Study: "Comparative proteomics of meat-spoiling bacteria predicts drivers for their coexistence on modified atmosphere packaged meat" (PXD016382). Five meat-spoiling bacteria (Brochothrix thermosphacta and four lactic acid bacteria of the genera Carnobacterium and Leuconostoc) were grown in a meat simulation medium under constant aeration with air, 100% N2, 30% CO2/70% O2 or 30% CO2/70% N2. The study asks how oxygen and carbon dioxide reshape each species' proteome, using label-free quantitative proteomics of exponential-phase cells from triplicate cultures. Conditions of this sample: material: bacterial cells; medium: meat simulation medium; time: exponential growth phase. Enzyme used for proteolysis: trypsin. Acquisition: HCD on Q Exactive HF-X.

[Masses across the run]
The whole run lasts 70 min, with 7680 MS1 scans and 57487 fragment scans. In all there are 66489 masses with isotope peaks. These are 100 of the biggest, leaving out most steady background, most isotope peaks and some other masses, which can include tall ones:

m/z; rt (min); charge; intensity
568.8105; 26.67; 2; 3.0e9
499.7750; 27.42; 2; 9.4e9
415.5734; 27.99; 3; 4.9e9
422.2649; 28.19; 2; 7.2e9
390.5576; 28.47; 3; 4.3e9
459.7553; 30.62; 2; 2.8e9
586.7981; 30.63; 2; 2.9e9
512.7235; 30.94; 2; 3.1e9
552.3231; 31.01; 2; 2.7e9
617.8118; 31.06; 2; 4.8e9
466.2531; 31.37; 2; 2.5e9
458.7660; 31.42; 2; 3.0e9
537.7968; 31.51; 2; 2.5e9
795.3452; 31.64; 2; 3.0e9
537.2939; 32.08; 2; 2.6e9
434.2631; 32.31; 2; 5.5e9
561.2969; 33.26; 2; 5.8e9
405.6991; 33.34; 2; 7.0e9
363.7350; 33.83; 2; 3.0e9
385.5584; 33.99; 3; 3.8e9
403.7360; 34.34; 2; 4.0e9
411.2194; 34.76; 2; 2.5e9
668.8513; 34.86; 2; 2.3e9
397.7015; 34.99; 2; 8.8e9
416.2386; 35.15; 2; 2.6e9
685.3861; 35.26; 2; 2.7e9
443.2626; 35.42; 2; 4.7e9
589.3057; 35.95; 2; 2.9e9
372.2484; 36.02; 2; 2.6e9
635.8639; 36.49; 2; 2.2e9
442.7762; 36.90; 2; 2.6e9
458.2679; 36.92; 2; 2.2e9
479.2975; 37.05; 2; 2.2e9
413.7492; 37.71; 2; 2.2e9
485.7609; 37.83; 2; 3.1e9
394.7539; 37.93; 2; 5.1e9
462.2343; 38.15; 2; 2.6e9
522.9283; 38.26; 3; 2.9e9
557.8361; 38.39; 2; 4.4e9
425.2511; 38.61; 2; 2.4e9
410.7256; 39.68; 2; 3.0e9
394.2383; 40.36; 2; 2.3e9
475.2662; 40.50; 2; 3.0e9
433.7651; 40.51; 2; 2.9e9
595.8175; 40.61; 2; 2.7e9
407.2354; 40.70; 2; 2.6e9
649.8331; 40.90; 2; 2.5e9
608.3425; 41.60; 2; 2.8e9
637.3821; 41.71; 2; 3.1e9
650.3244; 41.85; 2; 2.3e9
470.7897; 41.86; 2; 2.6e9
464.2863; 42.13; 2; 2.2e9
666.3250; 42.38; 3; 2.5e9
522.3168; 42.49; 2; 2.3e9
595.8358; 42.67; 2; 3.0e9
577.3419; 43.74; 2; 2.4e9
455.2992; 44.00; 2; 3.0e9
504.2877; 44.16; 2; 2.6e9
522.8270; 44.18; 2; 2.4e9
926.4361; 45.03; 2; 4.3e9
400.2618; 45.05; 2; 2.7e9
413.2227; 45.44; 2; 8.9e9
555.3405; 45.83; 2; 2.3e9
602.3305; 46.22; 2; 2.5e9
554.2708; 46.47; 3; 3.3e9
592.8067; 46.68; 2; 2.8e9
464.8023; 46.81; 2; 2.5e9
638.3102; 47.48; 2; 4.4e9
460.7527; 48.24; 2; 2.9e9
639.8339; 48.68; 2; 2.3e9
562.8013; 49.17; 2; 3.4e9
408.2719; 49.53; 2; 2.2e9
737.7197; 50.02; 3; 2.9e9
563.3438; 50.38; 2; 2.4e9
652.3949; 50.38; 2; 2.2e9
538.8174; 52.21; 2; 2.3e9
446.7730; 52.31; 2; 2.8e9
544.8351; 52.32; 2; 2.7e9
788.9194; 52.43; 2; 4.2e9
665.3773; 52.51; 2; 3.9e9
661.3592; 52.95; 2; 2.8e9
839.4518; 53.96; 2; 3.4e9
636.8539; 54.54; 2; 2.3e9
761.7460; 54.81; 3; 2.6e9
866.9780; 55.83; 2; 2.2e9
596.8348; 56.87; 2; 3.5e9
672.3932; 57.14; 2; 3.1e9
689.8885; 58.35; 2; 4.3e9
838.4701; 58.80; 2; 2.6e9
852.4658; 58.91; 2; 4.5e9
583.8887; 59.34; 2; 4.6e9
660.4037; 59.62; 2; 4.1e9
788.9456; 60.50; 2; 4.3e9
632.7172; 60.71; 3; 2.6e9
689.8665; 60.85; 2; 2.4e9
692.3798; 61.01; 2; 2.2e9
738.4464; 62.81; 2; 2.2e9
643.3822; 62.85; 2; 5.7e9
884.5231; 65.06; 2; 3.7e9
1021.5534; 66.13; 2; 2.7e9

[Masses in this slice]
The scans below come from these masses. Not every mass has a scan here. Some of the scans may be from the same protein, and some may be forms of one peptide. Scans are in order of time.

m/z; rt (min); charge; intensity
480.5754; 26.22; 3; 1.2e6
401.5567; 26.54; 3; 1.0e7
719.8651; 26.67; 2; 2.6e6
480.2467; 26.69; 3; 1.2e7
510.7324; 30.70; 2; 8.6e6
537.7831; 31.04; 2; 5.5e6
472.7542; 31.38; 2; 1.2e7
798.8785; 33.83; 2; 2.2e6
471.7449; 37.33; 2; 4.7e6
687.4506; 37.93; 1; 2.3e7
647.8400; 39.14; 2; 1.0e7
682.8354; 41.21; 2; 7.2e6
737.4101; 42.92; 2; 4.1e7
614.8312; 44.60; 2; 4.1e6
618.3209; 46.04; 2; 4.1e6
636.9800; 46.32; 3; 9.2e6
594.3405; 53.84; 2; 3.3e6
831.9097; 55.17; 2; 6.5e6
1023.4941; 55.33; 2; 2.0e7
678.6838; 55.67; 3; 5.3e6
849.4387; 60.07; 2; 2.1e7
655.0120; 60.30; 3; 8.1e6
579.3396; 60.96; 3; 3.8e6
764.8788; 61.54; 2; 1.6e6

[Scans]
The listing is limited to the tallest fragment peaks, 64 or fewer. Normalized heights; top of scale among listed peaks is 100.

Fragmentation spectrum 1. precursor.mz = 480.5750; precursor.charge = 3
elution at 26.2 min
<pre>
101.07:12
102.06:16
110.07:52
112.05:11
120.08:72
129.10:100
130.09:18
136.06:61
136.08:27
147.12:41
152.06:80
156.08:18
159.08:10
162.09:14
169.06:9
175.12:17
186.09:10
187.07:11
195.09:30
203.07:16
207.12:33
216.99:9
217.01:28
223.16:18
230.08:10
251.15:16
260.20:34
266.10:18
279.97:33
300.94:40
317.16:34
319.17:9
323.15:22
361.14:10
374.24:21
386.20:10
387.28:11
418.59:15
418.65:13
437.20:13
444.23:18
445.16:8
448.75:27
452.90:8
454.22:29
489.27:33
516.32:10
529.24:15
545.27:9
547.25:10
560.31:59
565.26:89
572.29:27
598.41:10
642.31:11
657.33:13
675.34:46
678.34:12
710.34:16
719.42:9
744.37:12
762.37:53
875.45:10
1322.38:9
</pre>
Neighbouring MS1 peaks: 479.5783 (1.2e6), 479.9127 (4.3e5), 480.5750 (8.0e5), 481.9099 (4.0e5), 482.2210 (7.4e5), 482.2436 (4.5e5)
Peptide call: GHQGGQLSDAN(+0.98)NIK - probable or GHQGGQLSDANN(+0.98)IK - unlikely
Localization is not certain.
Source protein: DUF853 domain-containing protein (CNY62_00580, A0A291BUX7)
Identified fragments (first sequence):
147.12	y1
260.20	y2
374.24	y3
489.27	y4
560.31	y5
675.34	y6
762.37	y7
875.45	y8
195.09	b2
323.15	b3
437.20	b5
565.26	b6
678.34	b7
129.10	y1-H2O
130.09	y1-NH3
657.33	y6-H2O
744.37	y7-H2O
547.25	b6-H2O
101.07	immonium Q
110.07	immonium H

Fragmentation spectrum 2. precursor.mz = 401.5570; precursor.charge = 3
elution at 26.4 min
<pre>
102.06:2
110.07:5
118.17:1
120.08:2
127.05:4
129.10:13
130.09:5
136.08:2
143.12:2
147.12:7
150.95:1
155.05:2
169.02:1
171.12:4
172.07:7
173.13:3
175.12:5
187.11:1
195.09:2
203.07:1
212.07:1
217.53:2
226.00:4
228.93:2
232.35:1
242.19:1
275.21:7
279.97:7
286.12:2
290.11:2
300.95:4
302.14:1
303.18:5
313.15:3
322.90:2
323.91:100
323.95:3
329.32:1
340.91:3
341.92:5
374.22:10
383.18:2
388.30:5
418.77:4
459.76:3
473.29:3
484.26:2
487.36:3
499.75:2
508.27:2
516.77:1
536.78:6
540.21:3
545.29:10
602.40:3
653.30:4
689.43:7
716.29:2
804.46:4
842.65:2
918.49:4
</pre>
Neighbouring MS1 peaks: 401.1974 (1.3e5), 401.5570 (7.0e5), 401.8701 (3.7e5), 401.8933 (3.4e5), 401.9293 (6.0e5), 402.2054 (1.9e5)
Peptide call: IGNNDSDVIKK - confident
Source protein: DUF853 domain-containing protein (CNY62_00580, A0A291BUX7)
Identified fragments:
147.12	y1
275.21	y2
388.30	y3
487.36	y4
602.40	y5
689.43	y6
804.46	y7
918.49	y8
459.76	y8^2+
516.77	y9^2+
545.29	y10^2+
171.12	b2
716.29	b7
129.10	y1-H2O
130.09	y1-NH3
508.27	y9-NH3^2+
536.78	y10-NH3^2+
143.12	a2
286.12	GNN internal
302.14	SDV internal

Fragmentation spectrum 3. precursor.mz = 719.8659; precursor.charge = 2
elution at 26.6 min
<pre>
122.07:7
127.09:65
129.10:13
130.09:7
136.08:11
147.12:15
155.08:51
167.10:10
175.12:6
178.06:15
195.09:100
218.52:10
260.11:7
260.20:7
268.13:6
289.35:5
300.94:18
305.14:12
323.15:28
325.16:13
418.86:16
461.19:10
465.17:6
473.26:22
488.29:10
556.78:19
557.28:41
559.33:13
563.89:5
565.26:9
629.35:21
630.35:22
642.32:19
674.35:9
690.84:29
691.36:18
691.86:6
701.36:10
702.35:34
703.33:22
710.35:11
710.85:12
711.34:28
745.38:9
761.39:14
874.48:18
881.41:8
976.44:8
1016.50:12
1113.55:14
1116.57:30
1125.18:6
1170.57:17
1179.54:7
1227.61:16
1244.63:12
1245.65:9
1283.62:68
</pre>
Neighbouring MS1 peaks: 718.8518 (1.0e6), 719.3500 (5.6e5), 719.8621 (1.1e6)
Against scan 1, the neutral mass is about 0.99 Da lighter. Recurring here: that scan's b2, b3, b6, y1 and y2. Moved by the same mass: that scan's y4 to 488.29, y5 to 559.33, y6 to 674.35, y7 to 761.39, y8 to 874.48.
Peptide call: GHQGGQLSDANNIK - confident
Source protein: DUF853 domain-containing protein (CNY62_00580, A0A291BUX7)
Identified fragments:
147.12	y1
260.20	y2
488.29	y4
559.33	y5
674.35	y6
761.39	y7
874.48	y8
1116.57	y11
1244.63	y12
691.36	y13^2+
195.09	b2
323.15	b3
565.26	b6
1179.54	b12
129.10	y1-H2O
130.09	y1-NH3
1227.61	y12-NH3
305.14	b3-H2O
167.10	a2
710.85	p-H2O^2+
711.34	p-NH3^2+

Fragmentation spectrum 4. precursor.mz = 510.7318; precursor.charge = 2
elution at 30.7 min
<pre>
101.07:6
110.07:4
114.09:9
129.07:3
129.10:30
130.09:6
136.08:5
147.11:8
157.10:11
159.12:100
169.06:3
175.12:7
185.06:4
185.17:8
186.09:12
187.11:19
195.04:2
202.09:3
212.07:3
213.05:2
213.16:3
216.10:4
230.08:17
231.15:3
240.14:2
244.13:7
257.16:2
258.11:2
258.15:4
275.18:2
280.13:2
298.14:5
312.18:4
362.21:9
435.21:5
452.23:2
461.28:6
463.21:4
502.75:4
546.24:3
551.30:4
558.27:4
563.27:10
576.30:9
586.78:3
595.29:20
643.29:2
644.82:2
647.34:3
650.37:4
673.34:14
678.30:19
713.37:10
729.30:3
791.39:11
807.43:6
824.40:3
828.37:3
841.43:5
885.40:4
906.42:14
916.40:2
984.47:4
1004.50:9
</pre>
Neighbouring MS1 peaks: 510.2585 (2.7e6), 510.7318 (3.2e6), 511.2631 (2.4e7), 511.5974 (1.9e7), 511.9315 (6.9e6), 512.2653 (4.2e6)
Peptide call: DNIDQMER - confident
Source protein: DUF853 domain-containing protein (CNY62_00580, A0A291BUX7)
Identified fragments:
175.12	y1
435.21	y3
563.27	y4
678.30	y5
791.39	y6
230.08	b2
546.24	y4-NH3
212.07	b2-H2O
213.05	b2-NH3
202.09	a2
101.07	immonium Q
Probably mixed in: SVGVGQYQHDVSQK (3+, m/z 511.26): y1 147.11, b2 187.11, b3 244.13, y2 275.18, y3 362.21, y4 461.28, y5 576.30, y6 713.37, y7 841.43, y8 1004.50

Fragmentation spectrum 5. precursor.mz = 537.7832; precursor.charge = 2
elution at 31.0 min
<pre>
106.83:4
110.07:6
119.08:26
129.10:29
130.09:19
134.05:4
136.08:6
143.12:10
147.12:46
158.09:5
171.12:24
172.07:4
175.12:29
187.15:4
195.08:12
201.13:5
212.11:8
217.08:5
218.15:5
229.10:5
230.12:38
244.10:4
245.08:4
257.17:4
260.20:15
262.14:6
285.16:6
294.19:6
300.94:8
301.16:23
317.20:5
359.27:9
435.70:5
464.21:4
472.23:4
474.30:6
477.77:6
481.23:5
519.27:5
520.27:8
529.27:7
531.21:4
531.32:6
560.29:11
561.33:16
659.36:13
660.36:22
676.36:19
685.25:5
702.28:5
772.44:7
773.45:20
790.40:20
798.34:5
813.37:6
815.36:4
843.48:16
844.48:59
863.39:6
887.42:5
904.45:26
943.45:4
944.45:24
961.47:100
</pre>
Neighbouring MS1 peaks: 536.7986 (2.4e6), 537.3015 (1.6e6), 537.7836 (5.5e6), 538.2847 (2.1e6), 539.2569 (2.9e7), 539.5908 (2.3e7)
Compared with scan 2, this peptide measures about 128.10 Da lighter. Recurring here: that scan's b2 and y1. Moved by the same mass: that scan's y3 to 260.20 (y2 here), y4 to 359.27 (y3 here), y5 to 474.30 (y4 here), y6 to 561.33 (y5 here), y7 to 676.36 (y6 here).
Peptide call: IGNNDSDVIK - confident
Source protein: DUF853 domain-containing protein (CNY62_00580, A0A291BUX7)
Identified fragments:
147.12	y1
260.20	y2
359.27	y3
474.30	y4
561.33	y5
676.36	y6
790.40	y7
904.45	y8
961.47	y9
171.12	b2
285.16	b3
815.36	b8
129.10	y1-H2O
130.09	y1-NH3
887.42	y8-NH3
943.45	y9-H2O
944.45	y9-NH3
798.34	b8-NH3
143.12	a2
257.17	a3
529.27	p-NH3^2+
172.07	GN internal
229.10	NN internal
Probably mixed in: TQALVNEAAR (2+, m/z 536.80): y1 175.12, b2 230.12, b3 301.16, y3 317.20, y5 560.29, y6 659.36, y7 772.44, y8 843.48

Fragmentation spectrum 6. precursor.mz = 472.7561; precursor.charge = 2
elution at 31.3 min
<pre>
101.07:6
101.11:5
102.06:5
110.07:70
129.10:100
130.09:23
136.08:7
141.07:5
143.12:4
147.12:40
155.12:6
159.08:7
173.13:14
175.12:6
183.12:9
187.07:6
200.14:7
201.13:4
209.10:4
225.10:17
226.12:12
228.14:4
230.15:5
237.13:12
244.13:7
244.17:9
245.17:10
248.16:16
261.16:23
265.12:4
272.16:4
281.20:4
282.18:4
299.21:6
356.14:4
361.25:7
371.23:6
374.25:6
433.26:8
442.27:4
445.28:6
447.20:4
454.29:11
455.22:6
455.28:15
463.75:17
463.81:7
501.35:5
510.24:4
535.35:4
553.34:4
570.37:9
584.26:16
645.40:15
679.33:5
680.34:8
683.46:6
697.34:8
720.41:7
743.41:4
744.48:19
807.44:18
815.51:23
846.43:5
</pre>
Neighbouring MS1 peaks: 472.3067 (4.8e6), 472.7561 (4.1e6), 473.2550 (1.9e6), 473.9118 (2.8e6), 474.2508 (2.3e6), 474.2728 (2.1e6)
Peptide call: HSMVELTK - confident
Source protein: DUF853 domain-containing protein (CNY62_00580, A0A291BUX7)
Identified fragments:
147.12	y1
248.16	y2
361.25	y3
720.41	y6
807.44	y7
225.10	b2
356.14	b3
455.22	b4
584.26	b5
697.34	b6
129.10	y1-H2O
130.09	y1-NH3
230.15	y2-H2O
679.33	b6-H2O
463.75	p-H2O^2+
447.20	SMVE internal
101.11	immonium K
102.06	immonium E
110.07	immonium H
Probably mixed in: KAVSLAINK (2+, m/z 472.31): b2 200.14, y2 261.16, b3 299.21, y3 374.25, y4 445.28, b6 570.37, y6 645.40, b7 683.46, y7 744.48, y8 815.51

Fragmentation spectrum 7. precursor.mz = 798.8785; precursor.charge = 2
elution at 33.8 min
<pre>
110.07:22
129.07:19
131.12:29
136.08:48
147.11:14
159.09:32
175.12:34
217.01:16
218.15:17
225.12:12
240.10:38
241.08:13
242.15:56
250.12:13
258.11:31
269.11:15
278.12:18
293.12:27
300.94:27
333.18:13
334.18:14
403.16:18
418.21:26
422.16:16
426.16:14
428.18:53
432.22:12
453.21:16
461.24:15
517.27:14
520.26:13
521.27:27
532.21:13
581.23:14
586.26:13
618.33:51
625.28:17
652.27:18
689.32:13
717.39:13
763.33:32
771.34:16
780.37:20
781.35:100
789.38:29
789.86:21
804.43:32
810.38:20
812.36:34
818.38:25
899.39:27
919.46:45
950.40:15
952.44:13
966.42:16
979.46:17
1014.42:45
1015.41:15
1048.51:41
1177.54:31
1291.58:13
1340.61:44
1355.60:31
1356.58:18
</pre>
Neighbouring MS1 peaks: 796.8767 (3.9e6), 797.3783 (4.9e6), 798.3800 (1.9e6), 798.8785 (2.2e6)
Peptide call: LQGNGIDSPEYM(+15.99)EK - probable
Source protein: Putative helicase DnaB chromosome replication initiation and membrane attachment protein (BTBSAS_10210, A0A2X0QC69)
Identified fragments:
147.11	y1
586.26	y4
812.36	y6
899.39	y7
1014.42	y8
1355.60	y12
242.15	b2
225.12	b2-NH3
453.21	b5-NH3
789.86	p-H2O^2+
136.08	immonium Y
Probably mixed in: EQYEEDSVTVQDR (2+, m/z 799.36): y1 175.12, b2 258.11, y3 418.21, y5 618.33, y7 804.43, y8 919.46, y9 1048.51, y10 1177.54, y11 1340.61

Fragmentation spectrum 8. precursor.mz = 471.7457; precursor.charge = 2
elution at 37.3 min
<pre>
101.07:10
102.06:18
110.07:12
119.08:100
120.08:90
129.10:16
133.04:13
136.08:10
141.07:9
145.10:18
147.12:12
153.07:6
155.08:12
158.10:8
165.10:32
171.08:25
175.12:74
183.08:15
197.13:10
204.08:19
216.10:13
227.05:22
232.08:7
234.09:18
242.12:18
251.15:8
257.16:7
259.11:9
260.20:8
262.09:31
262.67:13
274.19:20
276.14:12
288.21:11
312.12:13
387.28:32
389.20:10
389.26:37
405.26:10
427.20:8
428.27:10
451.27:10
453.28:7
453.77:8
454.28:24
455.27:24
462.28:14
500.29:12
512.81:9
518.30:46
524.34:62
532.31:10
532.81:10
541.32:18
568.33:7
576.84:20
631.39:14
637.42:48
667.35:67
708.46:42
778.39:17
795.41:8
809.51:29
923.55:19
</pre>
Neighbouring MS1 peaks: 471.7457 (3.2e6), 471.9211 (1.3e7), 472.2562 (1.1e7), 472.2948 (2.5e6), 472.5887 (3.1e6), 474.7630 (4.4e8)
Peptide call: FQSEYLR - confident
Source protein: DUF853 domain-containing protein (CNY62_00580, A0A291BUX7)
Identified fragments:
175.12	y1
288.21	y2
451.27	y3
667.35	y5
795.41	y6
276.14	b2
158.10	y1-NH3
778.39	y6-NH3
389.20	y6-H2O^2+
259.11	b2-NH3
101.07	immonium Q
102.06	immonium E
120.08	immonium F
136.08	immonium Y

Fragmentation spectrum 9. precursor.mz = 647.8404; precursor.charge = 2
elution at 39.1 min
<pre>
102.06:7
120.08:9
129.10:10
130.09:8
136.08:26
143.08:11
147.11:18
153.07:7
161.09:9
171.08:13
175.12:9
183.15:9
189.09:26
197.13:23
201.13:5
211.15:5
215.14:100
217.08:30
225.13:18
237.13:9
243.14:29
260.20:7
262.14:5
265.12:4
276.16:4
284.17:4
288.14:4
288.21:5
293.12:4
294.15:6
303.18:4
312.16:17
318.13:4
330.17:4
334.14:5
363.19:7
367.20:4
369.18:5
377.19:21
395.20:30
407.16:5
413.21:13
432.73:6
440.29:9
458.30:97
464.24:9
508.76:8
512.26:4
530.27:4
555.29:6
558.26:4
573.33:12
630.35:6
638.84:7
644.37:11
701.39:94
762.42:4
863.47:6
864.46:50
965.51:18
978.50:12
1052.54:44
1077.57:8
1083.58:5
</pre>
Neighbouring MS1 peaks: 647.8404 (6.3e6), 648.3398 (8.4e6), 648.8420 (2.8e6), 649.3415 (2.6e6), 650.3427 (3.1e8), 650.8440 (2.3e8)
Peptide call: ELSTYGADPTIK - confident
Source protein: Putative helicase DnaB chromosome replication initiation and membrane attachment protein (BTBSAS_10210, A0A2X0QC69)
Identified fragments:
147.11	y1
260.20	y2
458.30	y4
573.33	y5
644.37	y6
701.39	y7
864.46	y8
432.73	y8^2+
965.51	y9
1052.54	y10
243.14	b2
330.17	b3
129.10	y1-H2O
130.09	y1-NH3
440.29	y4-H2O
225.13	b2-H2O
312.16	b3-H2O
413.21	b4-H2O
102.06	a1
215.14	a2
161.09	ST-CO internal
171.08	ST-H2O internal
189.09	ST internal
201.13	LS internal
237.13	TY-CO internal
265.12	TY internal
407.16	YGAD internal
136.08	immonium Y

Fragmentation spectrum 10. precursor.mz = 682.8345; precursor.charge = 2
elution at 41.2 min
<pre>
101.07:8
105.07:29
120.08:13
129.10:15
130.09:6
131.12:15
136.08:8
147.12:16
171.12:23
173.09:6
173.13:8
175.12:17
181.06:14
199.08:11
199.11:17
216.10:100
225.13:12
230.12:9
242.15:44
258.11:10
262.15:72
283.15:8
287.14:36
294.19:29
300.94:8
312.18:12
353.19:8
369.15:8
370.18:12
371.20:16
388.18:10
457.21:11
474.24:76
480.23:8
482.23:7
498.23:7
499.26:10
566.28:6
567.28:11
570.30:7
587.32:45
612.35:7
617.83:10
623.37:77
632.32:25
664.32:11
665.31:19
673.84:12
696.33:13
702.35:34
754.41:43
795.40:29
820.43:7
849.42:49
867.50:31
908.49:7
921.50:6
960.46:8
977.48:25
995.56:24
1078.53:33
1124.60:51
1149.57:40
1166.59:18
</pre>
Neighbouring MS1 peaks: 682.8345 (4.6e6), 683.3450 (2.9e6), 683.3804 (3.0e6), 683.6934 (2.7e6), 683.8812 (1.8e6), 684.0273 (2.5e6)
Peptide call: SQATQFDIPDSR - confident
Source protein: Putative helicase DnaB chromosome replication initiation and membrane attachment protein (BTBSAS_10210, A0A2X0QC69)
Identified fragments:
175.12	y1
262.15	y2
474.24	y4
587.32	y5
702.35	y6
849.42	y7
977.48	y8
1078.53	y9
1149.57	y10
216.10	b2
287.14	b3
388.18	b4
457.21	y4-NH3
570.30	y5-NH3
960.46	y8-NH3
480.23	y8-H2O^2+
566.28	y10-H2O^2+
199.08	b2-NH3
370.18	b4-H2O
498.23	b5-H2O
173.09	AT internal
230.12	TQ internal
101.07	immonium Q
120.08	immonium F
Probably mixed in: TPSGNIVETGDFK (2+, m/z 682.85): y1 147.12, b2 199.11, y2 294.19, y5 567.28, y6 696.33, y7 795.40, y11 1166.59

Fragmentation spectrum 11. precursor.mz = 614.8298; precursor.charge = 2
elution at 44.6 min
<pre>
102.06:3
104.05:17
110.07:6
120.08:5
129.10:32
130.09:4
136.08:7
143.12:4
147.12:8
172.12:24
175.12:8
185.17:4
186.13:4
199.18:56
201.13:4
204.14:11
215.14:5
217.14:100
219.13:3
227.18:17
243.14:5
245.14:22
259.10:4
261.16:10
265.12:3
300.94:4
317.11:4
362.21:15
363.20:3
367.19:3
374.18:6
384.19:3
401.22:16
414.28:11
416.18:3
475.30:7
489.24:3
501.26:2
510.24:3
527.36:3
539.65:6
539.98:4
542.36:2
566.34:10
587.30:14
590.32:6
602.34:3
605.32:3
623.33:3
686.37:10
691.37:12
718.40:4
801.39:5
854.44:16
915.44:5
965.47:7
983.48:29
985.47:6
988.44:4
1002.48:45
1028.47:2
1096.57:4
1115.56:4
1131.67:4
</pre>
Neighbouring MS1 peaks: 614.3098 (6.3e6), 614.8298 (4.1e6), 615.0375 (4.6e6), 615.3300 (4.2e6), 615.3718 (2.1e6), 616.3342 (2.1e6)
Peptide call: IISNDVWPER - confident
Source protein: DUF853 domain-containing protein (CNY62_00580, A0A291BUX7)
Identified fragments:
175.12	y1
401.22	y3
587.30	y4
686.37	y5
801.39	y6
915.44	y7
1002.48	y8
1115.56	y9
227.18	b2
384.19	y3-NH3
199.18	a2
317.11	SND internal
416.18	SNDV internal
102.06	immonium E
Probably mixed in: MIEYTDLTGGK (2+, m/z 614.31): y1 147.12, y2 204.14, b2 245.14, y3 261.16, y4 362.21, b3 374.18, y5 475.30, y6 590.32, y7 691.37, y8 854.44, y9 983.48, y10 1096.57

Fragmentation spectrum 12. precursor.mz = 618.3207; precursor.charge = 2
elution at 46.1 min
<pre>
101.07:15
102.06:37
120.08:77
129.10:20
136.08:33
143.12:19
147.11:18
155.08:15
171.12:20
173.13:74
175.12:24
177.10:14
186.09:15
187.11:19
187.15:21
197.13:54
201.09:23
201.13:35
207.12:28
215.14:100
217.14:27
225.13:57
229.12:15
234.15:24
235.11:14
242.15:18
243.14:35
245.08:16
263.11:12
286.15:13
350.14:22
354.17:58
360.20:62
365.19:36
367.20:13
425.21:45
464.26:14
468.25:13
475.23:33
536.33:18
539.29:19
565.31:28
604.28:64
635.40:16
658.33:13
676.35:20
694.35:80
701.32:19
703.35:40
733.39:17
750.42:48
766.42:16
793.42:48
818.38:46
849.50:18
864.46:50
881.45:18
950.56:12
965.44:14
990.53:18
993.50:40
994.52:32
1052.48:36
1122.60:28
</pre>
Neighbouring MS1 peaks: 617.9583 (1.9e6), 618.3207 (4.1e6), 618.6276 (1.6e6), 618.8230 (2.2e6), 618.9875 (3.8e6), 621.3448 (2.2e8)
Peptide call: ELEAVETVMSK - confident
Source protein: Putative helicase DnaB chromosome replication initiation and membrane attachment protein (BTBSAS_10210, A0A2X0QC69)
Identified fragments:
147.11	y1
234.15	y2
365.19	y3
464.26	y4
565.31	y5
694.35	y6
793.42	y7
864.46	y8
993.50	y9
243.14	b2
129.10	y1-H2O
676.35	y6-H2O
225.13	b2-H2O
354.17	b3-H2O
425.21	b4-H2O
102.06	a1
215.14	a2
Probably mixed in: SLDEGQAVSFDVEDGQR (3+, m/z 617.96): y1 175.12, b2 201.13, y3 360.20, y4 475.23, y5 604.28, b7 701.32, y6 703.35, y7 818.38, y8 965.44, y9 1052.48

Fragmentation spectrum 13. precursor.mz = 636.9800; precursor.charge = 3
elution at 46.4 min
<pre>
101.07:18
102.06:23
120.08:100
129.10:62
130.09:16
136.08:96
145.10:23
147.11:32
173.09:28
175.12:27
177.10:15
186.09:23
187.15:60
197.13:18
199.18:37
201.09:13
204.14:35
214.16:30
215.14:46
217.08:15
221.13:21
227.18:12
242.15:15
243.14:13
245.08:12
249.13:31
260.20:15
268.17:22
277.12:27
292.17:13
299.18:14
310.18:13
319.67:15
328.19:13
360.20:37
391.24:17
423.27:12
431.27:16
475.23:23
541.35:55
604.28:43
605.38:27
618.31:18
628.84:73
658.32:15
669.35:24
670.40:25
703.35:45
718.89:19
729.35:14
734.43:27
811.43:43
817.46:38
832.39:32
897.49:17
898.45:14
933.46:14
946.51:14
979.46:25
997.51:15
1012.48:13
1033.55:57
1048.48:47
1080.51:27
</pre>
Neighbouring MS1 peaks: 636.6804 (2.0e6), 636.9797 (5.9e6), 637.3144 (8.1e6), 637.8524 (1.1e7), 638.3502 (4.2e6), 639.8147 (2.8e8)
Peptide call: YKNPYSGSDYETIMLK - probable
Source protein: DUF853 domain-containing protein (CNY62_00580, A0A291BUX7)
Identified fragments:
147.11	y1
260.20	y2
391.24	y3
605.38	y5
734.43	y6
897.49	y7
292.17	b2
129.10	y1-H2O
130.09	y1-NH3
243.14	b4-H2O^2+
102.06	immonium E
136.08	immonium Y
Probably mixed in: TLEEGQAVTFEVEDGQR (3+, m/z 636.65): y1 175.12, b2 215.14, y3 360.20, y4 475.23, y5 604.28, b6 658.32, y6 703.35, b7 729.35, y7 832.39, y8 979.46, y9 1080.51

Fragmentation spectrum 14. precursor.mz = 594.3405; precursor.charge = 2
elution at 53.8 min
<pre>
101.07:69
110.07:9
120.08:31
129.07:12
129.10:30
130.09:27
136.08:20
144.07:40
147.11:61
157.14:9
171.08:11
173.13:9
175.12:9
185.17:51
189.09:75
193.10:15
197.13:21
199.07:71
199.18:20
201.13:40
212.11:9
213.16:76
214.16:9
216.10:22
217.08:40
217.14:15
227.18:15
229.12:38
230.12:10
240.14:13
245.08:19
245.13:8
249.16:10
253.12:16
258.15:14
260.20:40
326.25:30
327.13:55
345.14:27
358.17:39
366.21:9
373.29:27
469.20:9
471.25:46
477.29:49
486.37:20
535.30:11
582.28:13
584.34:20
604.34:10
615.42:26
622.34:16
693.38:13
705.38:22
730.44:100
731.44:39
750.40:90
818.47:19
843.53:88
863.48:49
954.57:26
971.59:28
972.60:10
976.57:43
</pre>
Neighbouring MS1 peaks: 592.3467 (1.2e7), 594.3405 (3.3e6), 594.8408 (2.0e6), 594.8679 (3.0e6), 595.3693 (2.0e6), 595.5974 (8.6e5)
Peptide call: DTQIDELLIK - confident
Source protein: DUF853 domain-containing protein (CNY62_00580, A0A291BUX7)
Identified fragments:
147.11	y1
260.20	y2
373.29	y3
486.37	y4
615.42	y5
730.44	y6
843.53	y7
971.59	y8
217.08	b2
345.14	b3
129.10	y1-H2O
130.09	y1-NH3
954.57	y8-NH3
477.29	y8-H2O^2+
199.07	b2-H2O
327.13	b3-H2O
189.09	a2
358.17	IDE internal
471.25	IDEL internal
101.07	immonium Q
Probably mixed in: IVILGAGYGGLR (2+, m/z 594.87): y1 175.12, b2 213.16, b3 326.25, y6 622.34, y7 693.38, y8 750.40, y9 863.48, y10 976.57

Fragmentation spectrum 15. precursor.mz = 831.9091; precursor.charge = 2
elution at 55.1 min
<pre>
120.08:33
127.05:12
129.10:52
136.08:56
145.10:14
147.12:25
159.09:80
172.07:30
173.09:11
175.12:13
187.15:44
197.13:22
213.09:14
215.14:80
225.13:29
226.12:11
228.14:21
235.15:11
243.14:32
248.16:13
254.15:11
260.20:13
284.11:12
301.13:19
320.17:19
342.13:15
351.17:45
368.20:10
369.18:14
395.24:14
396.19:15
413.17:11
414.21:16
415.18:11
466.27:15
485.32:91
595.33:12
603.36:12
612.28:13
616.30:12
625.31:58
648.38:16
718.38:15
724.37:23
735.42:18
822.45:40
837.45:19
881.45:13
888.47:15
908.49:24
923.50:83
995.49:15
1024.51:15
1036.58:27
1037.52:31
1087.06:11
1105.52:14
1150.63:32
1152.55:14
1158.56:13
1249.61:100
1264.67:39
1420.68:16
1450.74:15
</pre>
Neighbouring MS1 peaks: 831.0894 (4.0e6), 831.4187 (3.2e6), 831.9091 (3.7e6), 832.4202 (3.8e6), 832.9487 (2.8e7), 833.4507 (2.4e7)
Peptide call: ELGNPDEALEEAFTK - confident
Source protein: DUF853 domain-containing protein (CNY62_00580, A0A291BUX7)
Identified fragments:
147.12	y1
248.16	y2
395.24	y3
466.27	y4
724.37	y6
837.45	y7
908.49	y8
1037.52	y9
1152.55	y10
1249.61	y11
625.31	y11^2+
1420.68	y13
243.14	b2
414.21	b4
129.10	y1-H2O
616.30	y11-H2O^2+
225.13	b2-H2O
396.19	b4-H2O
215.14	a2
320.17	AFT internal
342.13	PDE internal
413.17	PDEA internal
120.08	immonium F

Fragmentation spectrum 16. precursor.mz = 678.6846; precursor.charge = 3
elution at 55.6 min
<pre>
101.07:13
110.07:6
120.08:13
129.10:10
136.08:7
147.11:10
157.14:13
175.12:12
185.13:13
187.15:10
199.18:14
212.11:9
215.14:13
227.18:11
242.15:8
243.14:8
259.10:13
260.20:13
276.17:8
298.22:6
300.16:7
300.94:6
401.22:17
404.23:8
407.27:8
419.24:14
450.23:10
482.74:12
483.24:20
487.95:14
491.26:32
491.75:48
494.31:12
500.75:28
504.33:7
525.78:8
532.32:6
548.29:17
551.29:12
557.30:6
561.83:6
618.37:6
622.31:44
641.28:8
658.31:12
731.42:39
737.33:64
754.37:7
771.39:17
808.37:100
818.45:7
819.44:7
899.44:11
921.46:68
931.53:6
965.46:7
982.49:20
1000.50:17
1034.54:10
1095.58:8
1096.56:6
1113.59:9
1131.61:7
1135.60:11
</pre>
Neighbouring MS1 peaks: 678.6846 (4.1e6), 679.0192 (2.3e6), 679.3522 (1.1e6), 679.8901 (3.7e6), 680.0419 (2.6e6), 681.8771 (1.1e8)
Peptide call: QTHYQLQTLLADMSQTR - confident
Source protein: Putative helicase DnaB chromosome replication initiation and membrane attachment protein (BTBSAS_10210, A0A2X0QC69)
Identified fragments:
175.12	y1
276.17	y2
404.23	y3
491.26	y4
622.31	y5
737.33	y6
808.37	y7
921.46	y8
1034.54	y9
1135.60	y10
658.31	b5
771.39	b6
899.44	b7
450.23	b7^2+
1000.50	b8
500.75	b8^2+
1113.59	b9
557.30	b9^2+
212.11	b2-H2O
641.28	b5-NH3
754.37	b6-NH3
982.49	b8-H2O
491.75	b8-H2O^2+
1095.58	b9-H2O
1096.56	b9-NH3
548.29	b9-H2O^2+
101.07	a1
157.14	LA-CO internal
185.13	LA internal
187.15	TL-CO internal
199.18	LL-CO internal
215.14	TL internal
227.18	LL internal
242.15	QL internal
298.22	LLA internal
300.16	LAD internal
110.07	immonium H
136.08	immonium Y

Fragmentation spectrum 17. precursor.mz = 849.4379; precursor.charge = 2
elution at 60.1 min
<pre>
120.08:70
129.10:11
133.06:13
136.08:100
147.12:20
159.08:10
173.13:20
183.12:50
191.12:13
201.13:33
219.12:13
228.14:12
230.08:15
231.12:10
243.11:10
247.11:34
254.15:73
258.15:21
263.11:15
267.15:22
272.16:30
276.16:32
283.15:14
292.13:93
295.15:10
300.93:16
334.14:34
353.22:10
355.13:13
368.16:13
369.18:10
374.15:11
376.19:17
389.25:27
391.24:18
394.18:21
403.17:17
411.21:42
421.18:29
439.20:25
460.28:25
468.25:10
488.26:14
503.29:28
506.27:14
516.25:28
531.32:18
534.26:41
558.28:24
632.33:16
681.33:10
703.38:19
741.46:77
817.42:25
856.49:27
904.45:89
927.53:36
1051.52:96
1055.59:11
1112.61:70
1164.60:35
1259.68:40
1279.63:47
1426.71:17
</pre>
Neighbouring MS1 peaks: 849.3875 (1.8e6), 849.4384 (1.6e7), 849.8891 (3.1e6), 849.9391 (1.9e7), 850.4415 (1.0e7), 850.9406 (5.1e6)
Peptide call: ISAFDLFSNAENIEK - confident
Source protein: DUF853 domain-containing protein (CNY62_00580, A0A291BUX7)
Identified fragments:
147.12	y1
276.16	y2
389.25	y3
503.29	y4
632.33	y5
703.38	y6
817.42	y7
904.45	y8
1051.52	y9
1164.60	y10
1279.63	y11
1426.71	y12
201.13	b2
272.16	b3
534.26	b5
129.10	y1-H2O
258.15	y2-H2O
183.12	b2-H2O
254.15	b3-H2O
516.25	b5-H2O
173.13	a2
506.27	a5
159.08	SA internal
191.12	AF-CO internal
219.12	AF internal
228.14	NI internal
263.11	FD internal
334.14	AFD internal
376.19	FDL internal
421.18	SAFD internal
120.08	immonium F

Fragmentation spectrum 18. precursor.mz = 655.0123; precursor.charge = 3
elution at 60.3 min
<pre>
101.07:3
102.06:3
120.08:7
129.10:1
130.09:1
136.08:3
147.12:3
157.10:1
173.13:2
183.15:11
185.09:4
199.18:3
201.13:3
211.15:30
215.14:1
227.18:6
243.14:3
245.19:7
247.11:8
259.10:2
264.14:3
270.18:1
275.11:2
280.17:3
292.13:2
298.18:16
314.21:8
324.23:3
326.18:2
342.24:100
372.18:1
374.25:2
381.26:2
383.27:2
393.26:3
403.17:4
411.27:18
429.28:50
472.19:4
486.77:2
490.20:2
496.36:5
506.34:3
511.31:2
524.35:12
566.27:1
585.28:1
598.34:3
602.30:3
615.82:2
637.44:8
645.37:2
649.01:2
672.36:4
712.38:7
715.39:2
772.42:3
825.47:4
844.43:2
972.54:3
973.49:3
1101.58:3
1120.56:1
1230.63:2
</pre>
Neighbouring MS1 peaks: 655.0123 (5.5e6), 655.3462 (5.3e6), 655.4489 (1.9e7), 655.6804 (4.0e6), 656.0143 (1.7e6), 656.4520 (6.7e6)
Peptide call: QYQSILEEFLNSHNIK - confident
Source protein: DUF853 domain-containing protein (CNY62_00580, A0A291BUX7)
Identified fragments:
147.12	y1
374.25	y3
511.31	y4
598.34	y5
712.38	y6
825.47	y7
972.54	y8
486.77	y8^2+
1101.58	y9
1230.63	y10
615.82	y10^2+
672.36	y11^2+
772.42	y13^2+
292.13	b2
129.10	y1-H2O
130.09	y1-NH3
275.11	b2-NH3
403.17	b3-NH3
490.20	b4-NH3
602.30	b5-H2O
715.39	b6-H2O
844.43	b7-H2O
101.07	a1
264.14	a2
649.01	p-H2O^3+
102.06	immonium E
120.08	immonium F
136.08	immonium Y

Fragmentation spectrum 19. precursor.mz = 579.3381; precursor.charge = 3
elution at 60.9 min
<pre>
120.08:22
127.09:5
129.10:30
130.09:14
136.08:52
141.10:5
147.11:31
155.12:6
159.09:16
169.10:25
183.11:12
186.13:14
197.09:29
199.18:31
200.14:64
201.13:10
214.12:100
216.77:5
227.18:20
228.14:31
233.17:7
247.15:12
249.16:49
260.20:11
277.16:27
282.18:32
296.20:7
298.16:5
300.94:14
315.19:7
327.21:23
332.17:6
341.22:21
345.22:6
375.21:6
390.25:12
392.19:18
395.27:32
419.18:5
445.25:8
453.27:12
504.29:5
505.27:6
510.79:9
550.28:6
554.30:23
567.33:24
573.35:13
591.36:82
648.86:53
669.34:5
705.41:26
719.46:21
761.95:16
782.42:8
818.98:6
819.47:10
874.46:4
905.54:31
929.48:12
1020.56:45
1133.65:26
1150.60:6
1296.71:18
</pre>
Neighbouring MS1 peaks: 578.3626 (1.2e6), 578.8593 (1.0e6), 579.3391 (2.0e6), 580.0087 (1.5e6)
Peptide call: VNLLYLDWKPSFLK - confident
Source protein: DUF853 domain-containing protein (CNY62_00580, A0A291BUX7)
Identified fragments:
147.11	y1
260.20	y2
591.36	y5
719.46	y6
905.54	y7
453.27	y7^2+
1020.56	y8
510.79	y8^2+
1133.65	y9
567.33	y9^2+
1296.71	y10
648.86	y10^2+
705.41	y11^2+
761.95	y12^2+
818.98	y13^2+
214.12	b2
327.21	b3
129.10	y1-H2O
130.09	y1-NH3
390.25	y3-NH3
573.35	y5-H2O
197.09	b2-NH3
186.13	a2
199.18	LL-CO internal
200.14	NL-CO internal
227.18	LL internal
228.14	NL internal
249.16	LY-CO internal
277.16	LY internal
315.19	WK internal
332.17	PSF internal
341.22	NLL internal
392.19	YLD internal
445.25	PSFL internal
504.29	NLLY internal
505.27	LYLD internal
120.08	immonium F
136.08	immonium Y
159.09	immonium W

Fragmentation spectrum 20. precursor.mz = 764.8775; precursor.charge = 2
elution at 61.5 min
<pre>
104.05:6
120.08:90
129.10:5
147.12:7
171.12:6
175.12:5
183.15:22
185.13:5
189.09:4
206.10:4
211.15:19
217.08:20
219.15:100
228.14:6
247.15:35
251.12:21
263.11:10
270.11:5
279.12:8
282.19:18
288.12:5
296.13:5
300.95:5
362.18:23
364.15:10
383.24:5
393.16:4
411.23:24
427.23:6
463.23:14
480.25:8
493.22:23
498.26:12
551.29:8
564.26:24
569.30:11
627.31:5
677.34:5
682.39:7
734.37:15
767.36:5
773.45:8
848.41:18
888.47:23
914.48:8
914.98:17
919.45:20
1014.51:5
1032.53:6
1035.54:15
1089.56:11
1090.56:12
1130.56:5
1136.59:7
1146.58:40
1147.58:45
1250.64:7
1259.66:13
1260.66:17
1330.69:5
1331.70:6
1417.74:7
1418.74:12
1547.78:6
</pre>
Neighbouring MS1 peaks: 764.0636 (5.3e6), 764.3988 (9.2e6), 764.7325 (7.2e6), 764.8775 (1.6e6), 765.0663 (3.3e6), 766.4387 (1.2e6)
Peptide call: MFNTFN(+0.98)GEWLLR - probable
Source protein: DUF853 domain-containing protein (CNY62_00580, A0A291BUX7)
Identified fragments:
175.12	y1
773.45	y6
888.47	y7
1035.54	y8
1136.59	y9
1250.64	y10
279.12	b2
393.16	b3
251.12	a2
364.15	TFN(+0.98) internal
104.05	immonium M
120.08	immonium F

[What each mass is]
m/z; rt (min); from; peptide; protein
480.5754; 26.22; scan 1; GHQGGQLSDAN(+0.98)NIK (site uncertain); DUF853 domain-containing protein (A0A291BUX7)
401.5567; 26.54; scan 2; IGNNDSDVIKK; DUF853 domain-containing protein (A0A291BUX7)
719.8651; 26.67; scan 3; GHQGGQLSDANNIK; DUF853 domain-containing protein (A0A291BUX7)
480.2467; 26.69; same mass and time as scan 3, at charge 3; GHQGGQLSDANNIK; DUF853 domain-containing protein (A0A291BUX7)
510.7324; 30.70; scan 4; DNIDQMER; DUF853 domain-containing protein (A0A291BUX7)
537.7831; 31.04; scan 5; IGNNDSDVIK; DUF853 domain-containing protein (A0A291BUX7)
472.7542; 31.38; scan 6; HSMVELTK; DUF853 domain-containing protein (A0A291BUX7)
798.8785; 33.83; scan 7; LQGNGIDSPEYM(+15.99)EK; Putative helicase DnaB chromosome replication initiation and membrane attachment protein (A0A2X0QC69)
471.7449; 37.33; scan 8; FQSEYLR; DUF853 domain-containing protein (A0A291BUX7)
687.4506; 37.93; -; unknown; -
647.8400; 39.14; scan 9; ELSTYGADPTIK; Putative helicase DnaB chromosome replication initiation and membrane attachment protein (A0A2X0QC69)
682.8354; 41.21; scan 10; SQATQFDIPDSR; Putative helicase DnaB chromosome replication initiation and membrane attachment protein (A0A2X0QC69)
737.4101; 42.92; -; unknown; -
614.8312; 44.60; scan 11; IISNDVWPER; DUF853 domain-containing protein (A0A291BUX7)
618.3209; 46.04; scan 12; ELEAVETVMSK; Putative helicase DnaB chromosome replication initiation and membrane attachment protein (A0A2X0QC69)
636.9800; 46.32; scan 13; YKNPYSGSDYETIMLK; DUF853 domain-containing protein (A0A291BUX7)
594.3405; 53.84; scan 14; DTQIDELLIK; DUF853 domain-containing protein (A0A291BUX7)
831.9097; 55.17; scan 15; ELGNPDEALEEAFTK; DUF853 domain-containing protein (A0A291BUX7)
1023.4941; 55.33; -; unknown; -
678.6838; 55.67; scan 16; QTHYQLQTLLADMSQTR; Putative helicase DnaB chromosome replication initiation and membrane attachment protein (A0A2X0QC69)
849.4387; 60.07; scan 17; ISAFDLFSNAENIEK; DUF853 domain-containing protein (A0A291BUX7)
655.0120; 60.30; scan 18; QYQSILEEFLNSHNIK; DUF853 domain-containing protein (A0A291BUX7)
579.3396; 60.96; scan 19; VNLLYLDWKPSFLK; DUF853 domain-containing protein (A0A291BUX7)
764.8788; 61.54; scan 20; MFNTFN(+0.98)GEWLLR; DUF853 domain-containing protein (A0A291BUX7)

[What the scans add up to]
- Scans 1, 2, 3, 4, 5, 6, 8, 11, 13, 14, 15, 17, 18, 19 and 20: 14 peptides of DUF853 domain-containing protein (CNY62_00580, A0A291BUX7). These scans cover residues 57-72, 209-218, 253-267, 405-418, 809-823, 1020-1035, 1047-1058, 1079-1086, 1154-1164, 1187-1193, 1207-1216, 1311-1324 and 1678-1685 of its 1723 residues.
- Scans 7, 9, 10, 12 and 16: 5 peptides of Putative helicase DnaB chromosome replication initiation and membrane attachment protein (BTBSAS_10210, A0A2X0QC69). These scans cover residues 67-83, 192-203, 324-346 and 363-376 of its 489 residues.